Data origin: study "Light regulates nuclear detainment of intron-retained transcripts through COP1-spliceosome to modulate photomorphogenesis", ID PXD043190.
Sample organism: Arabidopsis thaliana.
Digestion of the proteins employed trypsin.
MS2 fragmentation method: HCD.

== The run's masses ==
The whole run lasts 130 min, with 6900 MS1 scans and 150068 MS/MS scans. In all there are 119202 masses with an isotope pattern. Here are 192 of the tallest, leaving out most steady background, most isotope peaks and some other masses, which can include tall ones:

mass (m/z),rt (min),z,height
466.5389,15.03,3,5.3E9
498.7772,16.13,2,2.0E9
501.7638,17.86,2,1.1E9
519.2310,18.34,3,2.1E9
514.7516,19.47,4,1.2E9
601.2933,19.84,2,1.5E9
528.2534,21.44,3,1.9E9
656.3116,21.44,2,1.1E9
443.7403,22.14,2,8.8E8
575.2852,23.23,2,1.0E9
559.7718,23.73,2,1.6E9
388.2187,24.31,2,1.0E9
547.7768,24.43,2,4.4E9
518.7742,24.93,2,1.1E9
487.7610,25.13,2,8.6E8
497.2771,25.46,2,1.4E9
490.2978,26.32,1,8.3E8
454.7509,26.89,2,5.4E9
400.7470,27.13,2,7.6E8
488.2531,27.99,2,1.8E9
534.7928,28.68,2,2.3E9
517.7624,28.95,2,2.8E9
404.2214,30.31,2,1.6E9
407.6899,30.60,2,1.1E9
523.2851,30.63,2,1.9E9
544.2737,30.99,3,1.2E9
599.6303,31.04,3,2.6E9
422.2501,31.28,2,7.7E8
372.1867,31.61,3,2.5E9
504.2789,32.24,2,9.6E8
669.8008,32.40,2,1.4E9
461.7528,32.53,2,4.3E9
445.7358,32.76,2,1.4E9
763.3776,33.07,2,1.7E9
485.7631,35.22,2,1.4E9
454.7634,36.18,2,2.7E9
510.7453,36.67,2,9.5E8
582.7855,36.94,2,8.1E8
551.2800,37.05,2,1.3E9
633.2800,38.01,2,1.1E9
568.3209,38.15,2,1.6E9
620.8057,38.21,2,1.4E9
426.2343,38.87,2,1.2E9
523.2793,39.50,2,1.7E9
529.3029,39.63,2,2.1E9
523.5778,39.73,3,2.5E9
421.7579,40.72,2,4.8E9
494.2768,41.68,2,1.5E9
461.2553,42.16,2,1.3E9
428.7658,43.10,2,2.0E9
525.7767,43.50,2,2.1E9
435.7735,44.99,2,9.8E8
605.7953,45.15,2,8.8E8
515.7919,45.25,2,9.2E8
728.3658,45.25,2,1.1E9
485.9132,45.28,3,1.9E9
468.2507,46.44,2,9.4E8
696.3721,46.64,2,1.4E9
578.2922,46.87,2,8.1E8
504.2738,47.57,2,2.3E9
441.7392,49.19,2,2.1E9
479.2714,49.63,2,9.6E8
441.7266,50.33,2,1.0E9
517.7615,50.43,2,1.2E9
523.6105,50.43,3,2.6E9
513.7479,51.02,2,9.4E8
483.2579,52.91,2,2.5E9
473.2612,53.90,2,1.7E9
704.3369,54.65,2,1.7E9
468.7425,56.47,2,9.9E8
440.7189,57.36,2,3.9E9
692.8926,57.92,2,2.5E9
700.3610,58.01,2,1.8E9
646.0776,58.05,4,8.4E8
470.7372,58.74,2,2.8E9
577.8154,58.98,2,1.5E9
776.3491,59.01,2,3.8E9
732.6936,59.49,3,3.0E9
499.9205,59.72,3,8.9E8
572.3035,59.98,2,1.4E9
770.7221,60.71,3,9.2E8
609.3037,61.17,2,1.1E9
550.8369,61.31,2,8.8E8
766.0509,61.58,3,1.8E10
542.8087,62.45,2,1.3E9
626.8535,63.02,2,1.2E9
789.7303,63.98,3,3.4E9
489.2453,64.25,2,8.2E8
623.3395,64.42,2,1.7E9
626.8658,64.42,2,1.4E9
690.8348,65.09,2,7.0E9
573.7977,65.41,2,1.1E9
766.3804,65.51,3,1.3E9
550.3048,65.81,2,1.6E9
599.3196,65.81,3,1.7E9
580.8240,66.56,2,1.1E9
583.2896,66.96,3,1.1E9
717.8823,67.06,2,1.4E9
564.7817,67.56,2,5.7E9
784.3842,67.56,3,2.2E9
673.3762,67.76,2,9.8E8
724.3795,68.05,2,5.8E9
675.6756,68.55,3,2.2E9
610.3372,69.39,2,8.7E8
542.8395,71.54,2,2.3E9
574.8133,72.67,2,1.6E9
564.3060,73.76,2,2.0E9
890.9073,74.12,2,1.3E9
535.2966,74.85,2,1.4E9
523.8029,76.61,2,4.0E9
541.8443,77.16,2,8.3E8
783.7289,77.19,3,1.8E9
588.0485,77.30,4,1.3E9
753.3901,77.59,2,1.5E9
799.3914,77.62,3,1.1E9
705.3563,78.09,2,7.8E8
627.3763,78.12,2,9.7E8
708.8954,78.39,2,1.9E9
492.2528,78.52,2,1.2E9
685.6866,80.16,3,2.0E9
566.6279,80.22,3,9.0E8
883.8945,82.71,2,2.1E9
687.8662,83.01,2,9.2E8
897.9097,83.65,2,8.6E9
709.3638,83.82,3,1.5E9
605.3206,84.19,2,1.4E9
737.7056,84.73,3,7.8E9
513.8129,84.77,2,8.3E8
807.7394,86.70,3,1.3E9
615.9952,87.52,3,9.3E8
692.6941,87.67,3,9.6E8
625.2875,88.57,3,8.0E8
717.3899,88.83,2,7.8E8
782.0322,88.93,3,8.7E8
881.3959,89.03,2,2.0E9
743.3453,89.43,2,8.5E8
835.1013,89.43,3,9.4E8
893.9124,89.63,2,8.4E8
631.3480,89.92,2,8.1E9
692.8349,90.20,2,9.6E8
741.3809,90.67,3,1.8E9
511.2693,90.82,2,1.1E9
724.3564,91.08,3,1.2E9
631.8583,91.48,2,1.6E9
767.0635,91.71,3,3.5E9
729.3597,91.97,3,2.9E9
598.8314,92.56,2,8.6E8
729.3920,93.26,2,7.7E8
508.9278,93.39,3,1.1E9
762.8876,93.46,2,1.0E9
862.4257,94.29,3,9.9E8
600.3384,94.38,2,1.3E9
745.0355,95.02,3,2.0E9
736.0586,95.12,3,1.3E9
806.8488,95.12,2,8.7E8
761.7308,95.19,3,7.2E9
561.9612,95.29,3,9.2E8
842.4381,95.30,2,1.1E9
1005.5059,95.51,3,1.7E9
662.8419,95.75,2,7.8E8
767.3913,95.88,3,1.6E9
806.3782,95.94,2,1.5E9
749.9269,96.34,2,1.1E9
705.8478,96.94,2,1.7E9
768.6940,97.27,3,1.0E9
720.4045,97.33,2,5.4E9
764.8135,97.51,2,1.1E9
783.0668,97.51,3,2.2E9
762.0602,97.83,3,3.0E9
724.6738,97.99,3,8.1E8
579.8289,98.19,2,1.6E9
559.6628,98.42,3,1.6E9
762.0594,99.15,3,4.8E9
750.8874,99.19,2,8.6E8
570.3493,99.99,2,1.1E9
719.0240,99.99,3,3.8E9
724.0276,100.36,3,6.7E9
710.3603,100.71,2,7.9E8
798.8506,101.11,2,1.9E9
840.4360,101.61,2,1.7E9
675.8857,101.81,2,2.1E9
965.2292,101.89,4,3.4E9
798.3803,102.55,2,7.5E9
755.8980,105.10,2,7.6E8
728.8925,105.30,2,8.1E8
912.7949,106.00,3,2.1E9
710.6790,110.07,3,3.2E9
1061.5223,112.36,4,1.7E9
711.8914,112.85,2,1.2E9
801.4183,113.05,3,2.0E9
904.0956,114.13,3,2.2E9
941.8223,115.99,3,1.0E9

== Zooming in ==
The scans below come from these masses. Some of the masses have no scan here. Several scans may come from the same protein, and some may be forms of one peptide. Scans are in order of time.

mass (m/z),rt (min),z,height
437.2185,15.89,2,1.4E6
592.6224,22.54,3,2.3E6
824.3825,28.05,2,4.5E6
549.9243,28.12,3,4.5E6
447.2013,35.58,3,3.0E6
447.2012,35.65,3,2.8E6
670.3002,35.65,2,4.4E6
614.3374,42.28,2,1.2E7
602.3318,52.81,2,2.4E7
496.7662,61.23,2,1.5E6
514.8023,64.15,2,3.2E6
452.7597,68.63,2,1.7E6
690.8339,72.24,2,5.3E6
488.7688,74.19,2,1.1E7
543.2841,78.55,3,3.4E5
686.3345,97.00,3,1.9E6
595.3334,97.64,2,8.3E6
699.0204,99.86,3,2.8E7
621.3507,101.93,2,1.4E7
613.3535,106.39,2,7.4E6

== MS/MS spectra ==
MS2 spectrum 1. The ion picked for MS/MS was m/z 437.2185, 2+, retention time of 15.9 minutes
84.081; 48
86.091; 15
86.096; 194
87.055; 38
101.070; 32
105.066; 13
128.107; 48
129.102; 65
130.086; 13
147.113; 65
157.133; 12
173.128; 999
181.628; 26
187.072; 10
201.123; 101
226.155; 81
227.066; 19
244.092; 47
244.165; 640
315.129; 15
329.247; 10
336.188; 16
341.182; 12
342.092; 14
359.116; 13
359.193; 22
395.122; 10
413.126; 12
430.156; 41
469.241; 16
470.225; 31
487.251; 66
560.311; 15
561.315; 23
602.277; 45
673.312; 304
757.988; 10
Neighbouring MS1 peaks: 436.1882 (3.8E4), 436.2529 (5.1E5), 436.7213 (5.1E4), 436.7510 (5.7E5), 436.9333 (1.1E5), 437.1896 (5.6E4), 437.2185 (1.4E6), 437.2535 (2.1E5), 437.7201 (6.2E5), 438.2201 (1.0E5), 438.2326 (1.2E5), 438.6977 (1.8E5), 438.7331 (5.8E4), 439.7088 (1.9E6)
Fragment annotation: y1 147.113 | y2 244.165 | y3 359.193 | y4 487.251 | y5 602.277 | y6 673.312 | b2 201.123 | y1-H2O 129.102 | y1-NH3 130.086 | y2-H2O 226.155 | y3-H2O 341.182 | y4-H2O 469.241 | y4-NH3 470.225 | a2 173.128 | internal AD 187.072 | internal DQ 244.092 | internal ADQ 315.129 | internal ADQD 430.156 | Imm-K-NH3 84.081 | Imm-L/I 86.096 | Imm-Q 101.070
Peptide: SIADQDPK 0.99

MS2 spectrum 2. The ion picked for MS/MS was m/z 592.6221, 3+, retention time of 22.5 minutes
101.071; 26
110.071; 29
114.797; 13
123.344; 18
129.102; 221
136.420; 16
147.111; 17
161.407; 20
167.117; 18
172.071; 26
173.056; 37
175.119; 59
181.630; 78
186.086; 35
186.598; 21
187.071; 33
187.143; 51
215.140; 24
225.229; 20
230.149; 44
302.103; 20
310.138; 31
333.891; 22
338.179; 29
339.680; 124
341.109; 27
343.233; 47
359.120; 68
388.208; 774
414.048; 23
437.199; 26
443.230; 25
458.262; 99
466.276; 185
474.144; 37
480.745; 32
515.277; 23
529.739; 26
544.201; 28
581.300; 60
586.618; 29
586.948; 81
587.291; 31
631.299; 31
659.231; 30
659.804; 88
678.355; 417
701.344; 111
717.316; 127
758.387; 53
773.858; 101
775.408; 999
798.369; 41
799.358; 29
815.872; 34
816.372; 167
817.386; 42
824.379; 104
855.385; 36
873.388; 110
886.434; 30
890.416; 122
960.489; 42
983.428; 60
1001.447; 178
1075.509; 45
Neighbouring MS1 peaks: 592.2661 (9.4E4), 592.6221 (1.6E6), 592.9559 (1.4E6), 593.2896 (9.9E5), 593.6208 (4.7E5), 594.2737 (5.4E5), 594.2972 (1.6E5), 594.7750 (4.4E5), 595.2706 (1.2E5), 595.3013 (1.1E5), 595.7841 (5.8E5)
Fragment annotation: y1 175.119 | y2 338.179 | y3 466.276 | y4 581.300 | y5 678.355 | y5++ 339.680 | y6 775.408 | y6++ 388.208 | y8 960.489 | y8++ 480.745 | y9 1075.509 | y11++ 631.299 | y12++ 659.804 | y13++ 717.316 | y14++ 773.858 | y15++ 824.379 | b2 230.149 | b3 343.233 | b4 458.262 | b5 515.277 | b7 701.344 | b8 816.372 | b9 873.388 | b9++ 437.199 | b10 1001.447 | y6-NH3 758.387 | y7-NH3 886.434 | y7-H2O++ 443.230 | y15-NH3++ 815.872 | b8-H2O 798.369 | b9-H2O 855.385 | b10-H2O 983.428 | precursor-H2O+++ 586.618 | precursor-NH3+++ 586.948 | internal DG 173.056 | internal GQ 186.086 | internal GE 187.071 | internal TL-CO 187.143 | internal TL 215.140 | internal PPD 310.138 | internal DGGE 359.120 | Imm-Q 101.071
Peptide: KTLDGGEDGQPPDKYR 0.99

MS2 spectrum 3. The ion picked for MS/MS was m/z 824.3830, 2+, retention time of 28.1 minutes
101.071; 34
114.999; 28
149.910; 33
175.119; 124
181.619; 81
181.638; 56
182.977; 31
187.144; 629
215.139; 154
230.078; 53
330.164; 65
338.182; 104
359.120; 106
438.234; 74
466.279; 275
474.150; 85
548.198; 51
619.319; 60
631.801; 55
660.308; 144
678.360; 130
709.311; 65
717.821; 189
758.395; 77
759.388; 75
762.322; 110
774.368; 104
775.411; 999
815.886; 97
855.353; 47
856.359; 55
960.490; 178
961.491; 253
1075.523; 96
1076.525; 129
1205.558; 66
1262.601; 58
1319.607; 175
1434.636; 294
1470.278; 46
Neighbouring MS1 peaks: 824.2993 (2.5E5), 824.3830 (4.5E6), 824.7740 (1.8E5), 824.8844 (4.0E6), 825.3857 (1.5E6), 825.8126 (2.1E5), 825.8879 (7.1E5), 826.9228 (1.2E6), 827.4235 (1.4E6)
Compared with scan 2, this peptide measures about 128.09 Da lighter. Shared peaks include scan 2's y1, y2, y3, y5, y6, y8 and y9. Moved by the same mass: that scan's b3 to 215.139 (b2 here), b4 to 330.164 (b3 here).
Fragment annotation: y1 175.119 | y2 338.182 | y3 466.279 | y5 678.360 | y6 775.411 | y8 960.490 | y9 1075.523 | b2 215.139 | b3 330.164 | y6-NH3 758.395 | b9-H2O 855.353 | a2 187.144 | internal DGG 230.078 | internal DGGE 359.120 | internal PPDK 438.234 | Imm-Q 101.071 | y9 M+1 1076.525
Peptide: TLDGGEDGQPPDKYR 0.99

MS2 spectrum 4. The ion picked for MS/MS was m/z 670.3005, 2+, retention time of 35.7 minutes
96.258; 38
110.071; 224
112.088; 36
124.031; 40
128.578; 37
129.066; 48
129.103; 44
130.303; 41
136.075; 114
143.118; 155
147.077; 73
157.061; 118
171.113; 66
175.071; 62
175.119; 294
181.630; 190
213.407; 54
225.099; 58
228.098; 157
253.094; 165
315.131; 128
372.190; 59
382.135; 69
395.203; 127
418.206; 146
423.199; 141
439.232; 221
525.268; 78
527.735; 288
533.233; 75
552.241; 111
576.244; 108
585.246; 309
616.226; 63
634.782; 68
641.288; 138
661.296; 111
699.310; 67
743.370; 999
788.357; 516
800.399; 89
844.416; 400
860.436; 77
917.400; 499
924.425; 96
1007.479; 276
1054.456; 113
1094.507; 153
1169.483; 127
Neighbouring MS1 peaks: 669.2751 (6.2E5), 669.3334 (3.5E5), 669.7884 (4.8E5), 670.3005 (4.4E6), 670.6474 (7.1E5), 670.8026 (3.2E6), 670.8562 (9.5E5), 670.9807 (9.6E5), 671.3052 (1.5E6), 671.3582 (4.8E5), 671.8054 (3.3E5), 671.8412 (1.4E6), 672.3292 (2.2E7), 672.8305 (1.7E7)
Fragment annotation: y1 175.119 | y3 439.232 | y5 641.288 | y6 788.357 | y7 917.400 | y8 1054.456 | y8++ 527.735 | y9 1169.483 | y9++ 585.246 | y10++ 634.782 | b2 171.113 | b4 423.199 | b5 552.241 | b6 699.310 | y9-H2O++ 576.244 | a2 143.118 | a4 395.203 | precursor-H2O++ 661.296 | internal DH-CO 225.099 | internal DH 253.094 | internal DHE 382.135 | Imm-H 110.071 | Imm-R-NH3 112.088 | Imm-Y 136.075
Peptide: AVDHEFSDYTR 0.99

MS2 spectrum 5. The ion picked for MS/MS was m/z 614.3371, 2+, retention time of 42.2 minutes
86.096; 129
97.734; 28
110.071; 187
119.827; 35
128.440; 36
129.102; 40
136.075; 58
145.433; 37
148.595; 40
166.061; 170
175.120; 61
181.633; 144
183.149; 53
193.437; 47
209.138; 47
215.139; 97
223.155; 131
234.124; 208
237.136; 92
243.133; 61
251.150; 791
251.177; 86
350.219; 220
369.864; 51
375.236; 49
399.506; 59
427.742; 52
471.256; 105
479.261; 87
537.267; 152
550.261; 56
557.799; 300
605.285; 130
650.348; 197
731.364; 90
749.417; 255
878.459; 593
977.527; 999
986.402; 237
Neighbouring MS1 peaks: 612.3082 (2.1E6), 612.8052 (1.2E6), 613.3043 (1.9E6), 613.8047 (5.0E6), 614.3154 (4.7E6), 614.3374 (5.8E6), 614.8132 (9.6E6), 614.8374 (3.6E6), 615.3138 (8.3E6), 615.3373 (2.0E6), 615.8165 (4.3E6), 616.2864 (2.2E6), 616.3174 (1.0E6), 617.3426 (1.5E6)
Fragment annotation: y1 175.120 | y5 537.267 | y6 650.348 | y7 749.417 | y8 878.459 | y9 977.527 | y10++ 557.799 | b2 251.150 | b3 350.219 | b4 479.261 | a2 223.155 | internal HV-CO 209.138 | internal HV 237.136 | Imm-L/I 86.096 | Imm-H 110.071
Peptide: LHVEVLSTSSR 0.99

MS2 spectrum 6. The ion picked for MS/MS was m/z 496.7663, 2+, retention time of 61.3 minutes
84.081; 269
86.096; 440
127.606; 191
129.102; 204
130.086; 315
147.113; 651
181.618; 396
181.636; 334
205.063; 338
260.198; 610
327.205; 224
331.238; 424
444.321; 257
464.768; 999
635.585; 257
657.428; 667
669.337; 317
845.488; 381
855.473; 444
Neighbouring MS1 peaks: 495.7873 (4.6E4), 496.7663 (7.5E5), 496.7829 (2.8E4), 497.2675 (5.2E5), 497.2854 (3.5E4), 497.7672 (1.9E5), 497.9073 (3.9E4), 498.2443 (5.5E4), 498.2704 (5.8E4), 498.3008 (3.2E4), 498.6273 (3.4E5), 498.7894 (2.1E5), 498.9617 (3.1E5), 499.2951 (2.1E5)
Fragment annotation: y1 147.113 | y2 260.198 | y3 331.238 | y4 444.321 | y6 657.428 | y8 845.488 | b2 205.063 | y1-H2O 129.102 | y1-NH3 130.086 | b7-CH4SO 669.337 | precursor-CH4SO++ 464.768 | internal NVL 327.205 | Imm-K-NH3 84.081 | Imm-L/I 86.096
Peptide: M(ox)GMNVLALK 0.99

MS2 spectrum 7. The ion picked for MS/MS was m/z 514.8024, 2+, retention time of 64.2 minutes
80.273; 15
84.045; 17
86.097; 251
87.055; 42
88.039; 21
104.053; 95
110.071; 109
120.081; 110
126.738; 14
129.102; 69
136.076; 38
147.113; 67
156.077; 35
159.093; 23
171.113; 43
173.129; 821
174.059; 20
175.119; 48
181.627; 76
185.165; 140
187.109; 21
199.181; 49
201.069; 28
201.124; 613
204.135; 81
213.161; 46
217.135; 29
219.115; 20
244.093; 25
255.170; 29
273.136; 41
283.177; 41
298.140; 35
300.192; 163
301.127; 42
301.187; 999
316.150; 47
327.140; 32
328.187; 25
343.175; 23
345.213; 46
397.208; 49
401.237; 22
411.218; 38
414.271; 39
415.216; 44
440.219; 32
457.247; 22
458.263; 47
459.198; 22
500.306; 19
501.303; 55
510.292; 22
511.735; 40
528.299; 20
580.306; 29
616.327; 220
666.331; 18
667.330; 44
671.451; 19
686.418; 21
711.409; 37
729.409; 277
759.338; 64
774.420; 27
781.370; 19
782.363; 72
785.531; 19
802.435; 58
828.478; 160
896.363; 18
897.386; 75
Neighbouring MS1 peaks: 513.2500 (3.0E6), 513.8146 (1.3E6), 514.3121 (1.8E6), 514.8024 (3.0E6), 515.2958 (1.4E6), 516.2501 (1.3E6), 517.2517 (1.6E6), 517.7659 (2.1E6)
Fragment annotation: y1 147.113 | y2 204.135 | y3 301.187 | y4 414.271 | y5 501.303 | y6 616.327 | y7 729.409 | y8 828.478 | b2 201.124 | b3 300.192 | b5 528.299 | y1-H2O 129.102 | y2-NH3 187.109 | y3-H2O 283.177 | y7-H2O 711.409 | b5-H2O 510.292 | a2 173.129 | a5 500.306 | internal LV-CO 185.165 | internal LV 213.161 | internal LDS-H2O 298.140 | internal LDS 316.150 | internal VLD 328.187 | internal VLDS 415.216 | Imm-L/I 86.097 | Imm-D 88.039
Peptide: SLVLDSIPGK 0.99

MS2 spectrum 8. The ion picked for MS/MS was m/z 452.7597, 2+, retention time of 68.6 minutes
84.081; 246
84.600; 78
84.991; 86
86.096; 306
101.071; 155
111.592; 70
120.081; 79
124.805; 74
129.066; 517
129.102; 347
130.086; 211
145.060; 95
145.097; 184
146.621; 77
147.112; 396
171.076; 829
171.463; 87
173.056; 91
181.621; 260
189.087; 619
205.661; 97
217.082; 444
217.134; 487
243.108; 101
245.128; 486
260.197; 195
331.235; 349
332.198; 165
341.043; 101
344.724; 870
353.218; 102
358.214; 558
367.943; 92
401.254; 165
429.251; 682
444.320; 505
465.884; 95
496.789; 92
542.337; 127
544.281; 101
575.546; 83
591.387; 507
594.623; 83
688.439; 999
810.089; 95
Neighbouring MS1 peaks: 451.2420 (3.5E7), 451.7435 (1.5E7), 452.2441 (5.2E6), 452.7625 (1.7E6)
Fragment annotation: y1 147.112 | y2 260.197 | y3 331.235 | y4 444.320 | y5 591.387 | y6 688.439 | y6++ 344.724 | b2 217.082 | y1-H2O 129.102 | y1-NH3 130.086 | a2 189.087 | internal PF-CO 217.134 | internal PF 245.128 | internal FLA 332.198 | internal PFL 358.214 | internal PFLA 429.251 | internal PFLAL 542.337 | Imm-K-NH3 84.081 | Imm-L/I 86.096 | Imm-F 120.081
Peptide: TDPFLALK 0.99

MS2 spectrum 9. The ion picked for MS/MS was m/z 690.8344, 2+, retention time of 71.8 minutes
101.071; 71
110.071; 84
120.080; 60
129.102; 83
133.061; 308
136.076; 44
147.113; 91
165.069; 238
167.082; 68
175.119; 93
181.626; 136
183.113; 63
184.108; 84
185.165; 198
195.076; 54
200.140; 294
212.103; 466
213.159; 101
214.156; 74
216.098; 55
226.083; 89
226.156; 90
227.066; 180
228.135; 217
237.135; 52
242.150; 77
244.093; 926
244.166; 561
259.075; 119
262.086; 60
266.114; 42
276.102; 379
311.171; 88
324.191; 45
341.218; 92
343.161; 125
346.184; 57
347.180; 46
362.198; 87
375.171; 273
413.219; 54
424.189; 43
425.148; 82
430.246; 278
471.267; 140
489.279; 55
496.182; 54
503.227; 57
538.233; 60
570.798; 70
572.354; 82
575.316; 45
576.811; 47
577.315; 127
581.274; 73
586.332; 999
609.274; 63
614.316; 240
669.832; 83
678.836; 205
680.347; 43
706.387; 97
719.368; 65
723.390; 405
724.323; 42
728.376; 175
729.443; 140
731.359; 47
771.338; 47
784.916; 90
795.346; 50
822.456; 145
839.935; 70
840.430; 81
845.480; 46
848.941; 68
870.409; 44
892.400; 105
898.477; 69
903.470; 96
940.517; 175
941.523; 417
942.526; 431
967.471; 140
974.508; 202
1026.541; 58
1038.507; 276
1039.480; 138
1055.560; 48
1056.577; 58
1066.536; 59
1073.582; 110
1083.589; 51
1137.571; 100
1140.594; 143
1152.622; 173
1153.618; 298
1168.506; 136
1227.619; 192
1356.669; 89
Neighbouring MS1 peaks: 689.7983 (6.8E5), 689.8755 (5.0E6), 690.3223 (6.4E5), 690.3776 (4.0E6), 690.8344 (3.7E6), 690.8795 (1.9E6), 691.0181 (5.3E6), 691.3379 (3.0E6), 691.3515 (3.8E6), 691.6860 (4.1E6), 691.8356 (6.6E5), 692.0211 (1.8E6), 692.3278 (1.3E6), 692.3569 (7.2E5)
Fragment annotation: y1 147.113 | y2 244.166 | y3 430.246 | y5 706.387 | y7 967.471 | y8 1038.507 | y9 1137.571 | b2 244.093 | b3 343.161 | y1-H2O 129.102 | y2-H2O 226.156 | y3-NH3 413.219 | y7-CH4SO 903.470 | y8-CH4SO 974.508 | y9-CH4SO 1073.582 | b2-H2O 226.083 | b2-NH3 227.066 | a2 216.098 | internal M(ox)YL 424.189 | internal NM(ox)Y 425.148 | internal ANM(ox)Y 496.182 | internal NM(ox)YL 538.233 | Imm-Q 101.071 | Imm-Y 136.076
Peptide: DQVANM(ox)YLWPK 0.99

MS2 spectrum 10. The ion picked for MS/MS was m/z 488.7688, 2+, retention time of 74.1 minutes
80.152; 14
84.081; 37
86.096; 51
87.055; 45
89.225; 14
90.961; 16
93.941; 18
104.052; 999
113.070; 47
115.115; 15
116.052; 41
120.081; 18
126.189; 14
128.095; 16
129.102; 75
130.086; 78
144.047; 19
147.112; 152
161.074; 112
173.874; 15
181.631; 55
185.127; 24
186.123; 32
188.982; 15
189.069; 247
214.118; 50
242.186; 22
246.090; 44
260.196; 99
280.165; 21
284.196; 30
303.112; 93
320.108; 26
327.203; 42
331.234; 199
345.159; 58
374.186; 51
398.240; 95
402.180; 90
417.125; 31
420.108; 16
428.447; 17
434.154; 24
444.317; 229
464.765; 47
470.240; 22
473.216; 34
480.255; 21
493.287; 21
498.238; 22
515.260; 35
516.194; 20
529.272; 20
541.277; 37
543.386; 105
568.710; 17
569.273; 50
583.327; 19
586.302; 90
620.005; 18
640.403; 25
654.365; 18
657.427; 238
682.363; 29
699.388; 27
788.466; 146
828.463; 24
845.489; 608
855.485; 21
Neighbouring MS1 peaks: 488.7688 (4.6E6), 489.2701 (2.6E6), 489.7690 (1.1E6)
Compared with scan 6, the neutral mass is about 16.00 Da lighter. Recurring here: that scan's y1, y2, y3, y4, y6 and y8. Moved by the same mass: scan 6's b2 to 189.069.
Fragment annotation: y1 147.112 | y2 260.196 | y3 331.234 | y4 444.317 | y5 543.386 | y6 657.427 | y7 788.466 | y8 845.489 | b2 189.069 | b3 320.108 | b4 434.154 | y1-H2O 129.102 | y1-NH3 130.086 | y2-H2O 242.186 | y6-NH3 640.403 | y8-NH3 828.463 | b4-NH3 417.125 | b5-NH3 516.194 | a2 161.074 | precursor-NH3++ 480.255 | internal LA 185.127 | internal NV-CO 186.123 | internal NV 214.118 | internal MN 246.090 | internal VLA 284.196 | internal GMN 303.112 | internal NVL 327.203 | internal MNV 345.159 | internal NVLA 398.240 | internal GMNV 402.180 | Imm-K-NH3 84.081 | Imm-L/I 86.096 | Imm-N 87.055 | Imm-M 104.052
Peptide: MGMNVLALK 0.99

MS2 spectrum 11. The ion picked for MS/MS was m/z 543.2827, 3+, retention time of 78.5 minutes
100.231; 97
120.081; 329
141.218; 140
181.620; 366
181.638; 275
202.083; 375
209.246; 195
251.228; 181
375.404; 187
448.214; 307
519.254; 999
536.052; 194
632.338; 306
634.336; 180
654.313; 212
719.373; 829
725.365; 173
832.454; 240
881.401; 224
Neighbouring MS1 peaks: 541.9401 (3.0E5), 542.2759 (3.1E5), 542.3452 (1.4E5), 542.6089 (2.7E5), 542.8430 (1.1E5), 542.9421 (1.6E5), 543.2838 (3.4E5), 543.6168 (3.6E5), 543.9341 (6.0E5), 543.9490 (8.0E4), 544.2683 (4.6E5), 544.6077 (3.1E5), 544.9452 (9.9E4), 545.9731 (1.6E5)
Fragment annotation: y4 448.214 | y5 519.254 | y6 632.338 | y7 719.373 | y8 832.454 | b2 202.083 | b6 654.313 | b7 725.365
Peptide: SNPINQAAISLAESGR 0.99

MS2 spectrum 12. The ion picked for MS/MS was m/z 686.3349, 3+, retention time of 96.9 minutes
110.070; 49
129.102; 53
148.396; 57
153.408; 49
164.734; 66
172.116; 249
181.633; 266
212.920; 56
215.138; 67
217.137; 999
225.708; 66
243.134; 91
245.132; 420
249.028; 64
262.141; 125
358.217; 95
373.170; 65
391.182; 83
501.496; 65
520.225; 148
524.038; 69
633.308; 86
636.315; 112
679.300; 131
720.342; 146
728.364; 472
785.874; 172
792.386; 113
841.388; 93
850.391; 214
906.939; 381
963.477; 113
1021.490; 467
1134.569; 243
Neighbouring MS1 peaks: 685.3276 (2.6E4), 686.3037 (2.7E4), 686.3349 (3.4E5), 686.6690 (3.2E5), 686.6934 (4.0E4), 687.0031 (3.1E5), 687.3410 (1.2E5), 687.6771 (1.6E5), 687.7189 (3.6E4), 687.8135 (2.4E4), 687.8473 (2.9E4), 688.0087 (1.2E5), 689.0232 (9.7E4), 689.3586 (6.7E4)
Fragment annotation: y2 262.141 | y3 391.182 | y4 520.225 | y5 633.308 | y6 720.342 | y9 1021.490 | y10 1134.569 | y11++ 636.315 | y13++ 728.364 | y14++ 785.874 | y15++ 850.391 | y16++ 906.939 | y17++ 963.477 | b2 245.132 | b3 358.217 | y1-H2O 129.102 | y3-H2O 373.170 | y15-H2O++ 841.388 | a2 217.137 | internal LE-CO 215.138 | internal LE 243.134 | Imm-H 110.070
Peptide: MLLEDPSHIGMISLEEDK 0.95

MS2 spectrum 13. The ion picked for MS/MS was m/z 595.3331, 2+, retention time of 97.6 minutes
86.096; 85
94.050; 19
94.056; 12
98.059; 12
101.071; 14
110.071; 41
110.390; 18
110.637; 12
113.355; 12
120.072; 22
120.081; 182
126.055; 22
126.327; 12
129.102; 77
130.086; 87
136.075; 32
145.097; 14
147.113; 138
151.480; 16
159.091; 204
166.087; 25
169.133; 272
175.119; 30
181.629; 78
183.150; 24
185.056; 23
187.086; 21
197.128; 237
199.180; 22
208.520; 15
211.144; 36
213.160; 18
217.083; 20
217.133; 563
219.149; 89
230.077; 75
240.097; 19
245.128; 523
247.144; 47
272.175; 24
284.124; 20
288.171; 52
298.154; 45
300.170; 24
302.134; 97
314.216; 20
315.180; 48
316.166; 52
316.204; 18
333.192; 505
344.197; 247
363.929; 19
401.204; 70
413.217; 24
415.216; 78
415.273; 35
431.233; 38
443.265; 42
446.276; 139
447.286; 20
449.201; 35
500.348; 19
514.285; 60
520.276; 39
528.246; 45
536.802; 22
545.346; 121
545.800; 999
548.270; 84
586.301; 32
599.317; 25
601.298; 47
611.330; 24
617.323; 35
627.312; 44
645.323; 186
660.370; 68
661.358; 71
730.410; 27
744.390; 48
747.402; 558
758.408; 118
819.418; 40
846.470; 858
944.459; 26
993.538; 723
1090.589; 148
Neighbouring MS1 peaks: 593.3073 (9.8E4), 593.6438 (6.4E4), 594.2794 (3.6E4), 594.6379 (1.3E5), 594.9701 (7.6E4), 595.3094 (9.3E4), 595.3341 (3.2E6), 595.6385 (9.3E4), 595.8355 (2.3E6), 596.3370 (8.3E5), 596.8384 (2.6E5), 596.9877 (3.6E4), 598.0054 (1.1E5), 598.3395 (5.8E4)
Fragment annotation: y1 147.113 | y2 333.192 | y3 446.276 | y4 545.346 | y5 660.370 | y6 747.402 | y7 846.470 | y8 993.538 | y9 1090.589 | y9++ 545.800 | b2 197.128 | b3 344.197 | b4 443.265 | b6 645.323 | b7 744.390 | y1-H2O 129.102 | y1-NH3 130.086 | y2-H2O 315.180 | y2-NH3 316.166 | b6-H2O 627.312 | a2 169.133 | a3 316.204 | internal VI 213.160 | internal PF-CO 217.133 | internal FV-CO 219.149 | internal PF 245.128 | internal FV 247.144 | internal IW-CO 272.175 | internal VSD-H2O 284.124 | internal IW 300.170 | internal VSD 302.134 | internal VSDV 401.204 | internal SDVI 415.216 | internal FVSD 449.201 | Imm-L/I 86.096 | Imm-F 120.081 | Imm-W 159.091
Peptide: VPFVSDVIWK 0.99

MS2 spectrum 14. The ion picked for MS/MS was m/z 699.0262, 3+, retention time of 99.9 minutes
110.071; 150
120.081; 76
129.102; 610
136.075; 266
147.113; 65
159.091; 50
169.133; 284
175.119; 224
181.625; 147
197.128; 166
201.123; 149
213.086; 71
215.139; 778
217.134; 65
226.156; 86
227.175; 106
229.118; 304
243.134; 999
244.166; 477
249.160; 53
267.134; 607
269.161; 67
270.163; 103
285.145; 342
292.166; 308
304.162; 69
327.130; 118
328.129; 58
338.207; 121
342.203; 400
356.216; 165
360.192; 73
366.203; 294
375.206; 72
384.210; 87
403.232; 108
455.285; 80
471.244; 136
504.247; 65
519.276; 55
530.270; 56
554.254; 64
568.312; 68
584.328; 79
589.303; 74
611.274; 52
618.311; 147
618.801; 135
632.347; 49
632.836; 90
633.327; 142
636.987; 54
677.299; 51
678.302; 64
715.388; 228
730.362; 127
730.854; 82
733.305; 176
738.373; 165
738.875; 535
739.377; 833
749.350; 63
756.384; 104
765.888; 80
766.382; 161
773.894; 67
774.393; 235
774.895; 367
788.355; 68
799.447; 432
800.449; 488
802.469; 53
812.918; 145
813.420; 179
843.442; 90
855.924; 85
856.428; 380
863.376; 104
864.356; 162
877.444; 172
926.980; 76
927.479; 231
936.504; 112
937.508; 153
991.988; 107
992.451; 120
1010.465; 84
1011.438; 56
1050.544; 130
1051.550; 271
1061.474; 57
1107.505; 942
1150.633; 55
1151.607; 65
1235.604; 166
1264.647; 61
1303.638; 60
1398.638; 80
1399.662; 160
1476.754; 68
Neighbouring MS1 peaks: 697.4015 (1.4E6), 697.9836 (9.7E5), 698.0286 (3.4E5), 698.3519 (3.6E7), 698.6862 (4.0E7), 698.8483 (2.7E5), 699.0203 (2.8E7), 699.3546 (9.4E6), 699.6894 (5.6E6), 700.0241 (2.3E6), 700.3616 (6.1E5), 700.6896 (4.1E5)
Fragment annotation: y1 147.113 | y2 244.166 | y3 375.206 | y4 504.247 | y7 863.376 | y8 1010.465 | y9 1107.505 | y9++ 554.254 | y10 1235.604 | y10++ 618.311 | y11 1398.638 | y12++ 756.384 | y13++ 812.918 | y14++ 877.444 | y15++ 926.980 | b2 243.134 | b3 342.203 | b4 471.244 | b5 584.328 | y1-H2O 129.102 | y2-H2O 226.156 | y8-H2O 992.451 | a2 215.139 | internal ELL-H2O 338.207 | internal ELL 356.216 | internal VELL 455.285 | internal PFTEEE 733.305 | Imm-F 120.081 | Imm-Y 136.075 | y13++ M+1 813.420
Peptide: LEVELLYKPFTEEEMPK 0.99

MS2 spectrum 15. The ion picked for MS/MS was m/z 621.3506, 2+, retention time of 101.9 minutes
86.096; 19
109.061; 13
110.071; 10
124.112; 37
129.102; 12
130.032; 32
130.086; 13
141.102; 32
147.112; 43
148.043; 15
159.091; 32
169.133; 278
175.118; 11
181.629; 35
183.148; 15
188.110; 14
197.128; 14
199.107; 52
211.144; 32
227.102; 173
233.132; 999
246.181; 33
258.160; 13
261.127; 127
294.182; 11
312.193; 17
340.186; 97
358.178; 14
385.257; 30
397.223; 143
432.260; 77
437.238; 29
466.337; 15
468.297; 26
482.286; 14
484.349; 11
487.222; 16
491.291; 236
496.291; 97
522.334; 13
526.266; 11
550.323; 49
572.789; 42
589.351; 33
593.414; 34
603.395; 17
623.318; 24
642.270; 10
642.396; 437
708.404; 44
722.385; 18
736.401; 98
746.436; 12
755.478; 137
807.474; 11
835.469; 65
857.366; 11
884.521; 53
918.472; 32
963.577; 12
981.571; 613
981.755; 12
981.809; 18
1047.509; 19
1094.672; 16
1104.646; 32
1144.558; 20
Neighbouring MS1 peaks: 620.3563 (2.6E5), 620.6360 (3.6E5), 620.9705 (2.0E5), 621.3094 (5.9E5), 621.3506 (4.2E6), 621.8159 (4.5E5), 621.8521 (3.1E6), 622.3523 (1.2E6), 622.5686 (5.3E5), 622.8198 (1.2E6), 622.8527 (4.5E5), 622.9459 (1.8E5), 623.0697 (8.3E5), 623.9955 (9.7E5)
Fragment annotation: y1 147.112 | y2 246.181 | y3 432.260 | y5 642.396 | y6 755.478 | y7 884.521 | y8 981.571 | y8++ 491.291 | b2 261.127 | b3 358.178 | b4 487.222 | y1-H2O 129.102 | y1-NH3 130.086 | y8-H2O++ 482.286 | b2-CH4SO 197.128 | b3-CH4SO 294.182 | a2 233.132 | precursor-CH4SO++ 589.351 | internal LP-CO 183.148 | internal PE-CO 199.107 | internal LP 211.144 | internal PE 227.102 | internal LPE 340.186 | internal PLW 397.223 | internal PEIP 437.238 | internal PLWV 496.291 | internal PEIPL 550.323 | internal PEIPLW 736.401 | Imm-L/I 86.096 | Imm-W 159.091
Peptide: M(ox)LPEIPLWVK 0.99

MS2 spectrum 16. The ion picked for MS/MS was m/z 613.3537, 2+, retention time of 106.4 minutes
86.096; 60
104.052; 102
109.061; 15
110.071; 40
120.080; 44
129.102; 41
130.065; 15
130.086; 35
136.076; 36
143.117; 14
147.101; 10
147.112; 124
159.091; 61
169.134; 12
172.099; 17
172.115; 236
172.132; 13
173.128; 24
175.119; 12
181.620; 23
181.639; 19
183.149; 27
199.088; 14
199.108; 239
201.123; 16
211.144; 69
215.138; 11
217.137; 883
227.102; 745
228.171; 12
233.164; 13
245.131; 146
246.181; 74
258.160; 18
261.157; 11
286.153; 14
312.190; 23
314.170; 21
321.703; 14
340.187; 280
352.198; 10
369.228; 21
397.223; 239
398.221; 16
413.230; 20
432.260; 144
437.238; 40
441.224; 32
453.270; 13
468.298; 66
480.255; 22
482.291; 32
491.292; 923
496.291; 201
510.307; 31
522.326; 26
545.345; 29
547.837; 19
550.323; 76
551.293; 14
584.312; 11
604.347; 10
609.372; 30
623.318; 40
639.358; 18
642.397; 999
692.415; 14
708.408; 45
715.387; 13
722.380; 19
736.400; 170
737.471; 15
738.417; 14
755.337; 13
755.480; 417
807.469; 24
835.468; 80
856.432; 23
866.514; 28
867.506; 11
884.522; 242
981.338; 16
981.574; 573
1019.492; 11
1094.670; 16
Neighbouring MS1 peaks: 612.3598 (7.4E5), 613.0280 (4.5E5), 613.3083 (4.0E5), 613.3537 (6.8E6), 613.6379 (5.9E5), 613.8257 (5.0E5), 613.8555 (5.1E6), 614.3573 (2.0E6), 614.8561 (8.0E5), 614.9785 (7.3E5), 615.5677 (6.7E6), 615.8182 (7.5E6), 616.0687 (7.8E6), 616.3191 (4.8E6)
Compared with scan 15, this peptide measures about 15.99 Da lighter. The peaks in common include scan 15's y1, y2, y3, y5, y6, y7, y8 and y8++. Moved by the same mass: that scan's b2 to 245.131.
Fragment annotation: y1 147.112 | y2 246.181 | y3 432.260 | y4 545.345 | y5 642.397 | y5++ 321.703 | y6 755.480 | y7 884.522 | y8 981.574 | y8++ 491.292 | y9 1094.670 | y9++ 547.837 | b2 245.131 | b5 584.312 | y1-H2O 129.102 | y1-NH3 130.086 | y2-H2O 228.171 | y7-H2O 866.514 | y8-H2O++ 482.291 | a2 217.137 | precursor-H2O++ 604.347 | internal LP-CO 183.149 | internal PE-CO 199.108 | internal LP 211.144 | internal PE 227.102 | internal WV-CO 258.160 | internal WV 286.153 | internal LPE 340.187 | internal PLW 397.223 | internal PEIP 437.238 | internal LPEI 453.270 | internal PLWV 496.291 | internal IPLW 510.307 | internal PEIPL 550.323 | internal PEIPLW 736.400 | Imm-L/I 86.096 | Imm-M 104.052 | Imm-W 159.091
Peptide: MLPEIPLWVK 0.99

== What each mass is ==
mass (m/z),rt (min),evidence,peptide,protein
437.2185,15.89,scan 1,SIADQDPK,SYT1
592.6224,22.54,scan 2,KTLDGGEDGQPPDKYR,SYT1
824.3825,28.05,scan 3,TLDGGEDGQPPDKYR,SYT1
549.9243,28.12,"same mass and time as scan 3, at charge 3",TLDGGEDGQPPDKYR,SYT1
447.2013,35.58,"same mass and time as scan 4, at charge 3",AVDHEFSDYTR,FTSHI5
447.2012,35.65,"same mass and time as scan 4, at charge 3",AVDHEFSDYTR,FTSHI5
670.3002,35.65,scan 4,AVDHEFSDYTR,FTSHI5
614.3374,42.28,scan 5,LHVEVLSTSSR,SYT1
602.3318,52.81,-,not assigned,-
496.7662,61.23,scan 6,M(ox)GMNVLALK,SYT1
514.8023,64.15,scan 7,SLVLDSIPGK,MIP2
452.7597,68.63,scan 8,TDPFLALK,MIP2
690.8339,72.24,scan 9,DQVANM(ox)YLWPK,SYT1 (or a close relative)
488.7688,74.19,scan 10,MGMNVLALK,SYT1
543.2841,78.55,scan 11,SNPINQAAISLAESGR,MIP2
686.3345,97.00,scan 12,MLLEDPSHIGMISLEEDK,CINV1 (or a close relative)
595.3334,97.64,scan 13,VPFVSDVIWK,FTSHI5
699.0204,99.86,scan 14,LEVELLYKPFTEEEMPK,SYT1
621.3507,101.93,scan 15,M(ox)LPEIPLWVK,SYT1
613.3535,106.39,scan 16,MLPEIPLWVK,SYT1

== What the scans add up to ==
- Scans 1, 2, 3, 5, 6, 9, 10, 14, 15 and 16: 8 peptides of Synaptotagmin-1 (SYT1, Q9SKR2). These scans cover residues 43-50, 55-64, 232-242, 342-350, 366-381, 384-400 and 481-491 of its 541 residues. 1 of the peptides could also come from a close relative.
- Scans 4 and 13: 2 peptides of Probable inactive ATP-dependent zinc metalloprotease FTSHI 5, chloroplastic (FTSHI5, F4J3N2). These scans cover residues 138-147 and 162-172 of its 1320 residues.
- Scans 7, 8 and 11: 3 peptides of MAG2-interacting protein 2 (MIP2, Q9FIN7). These scans cover residues 574-589, 1291-1300 and 2168-2175 of its 2376 residues.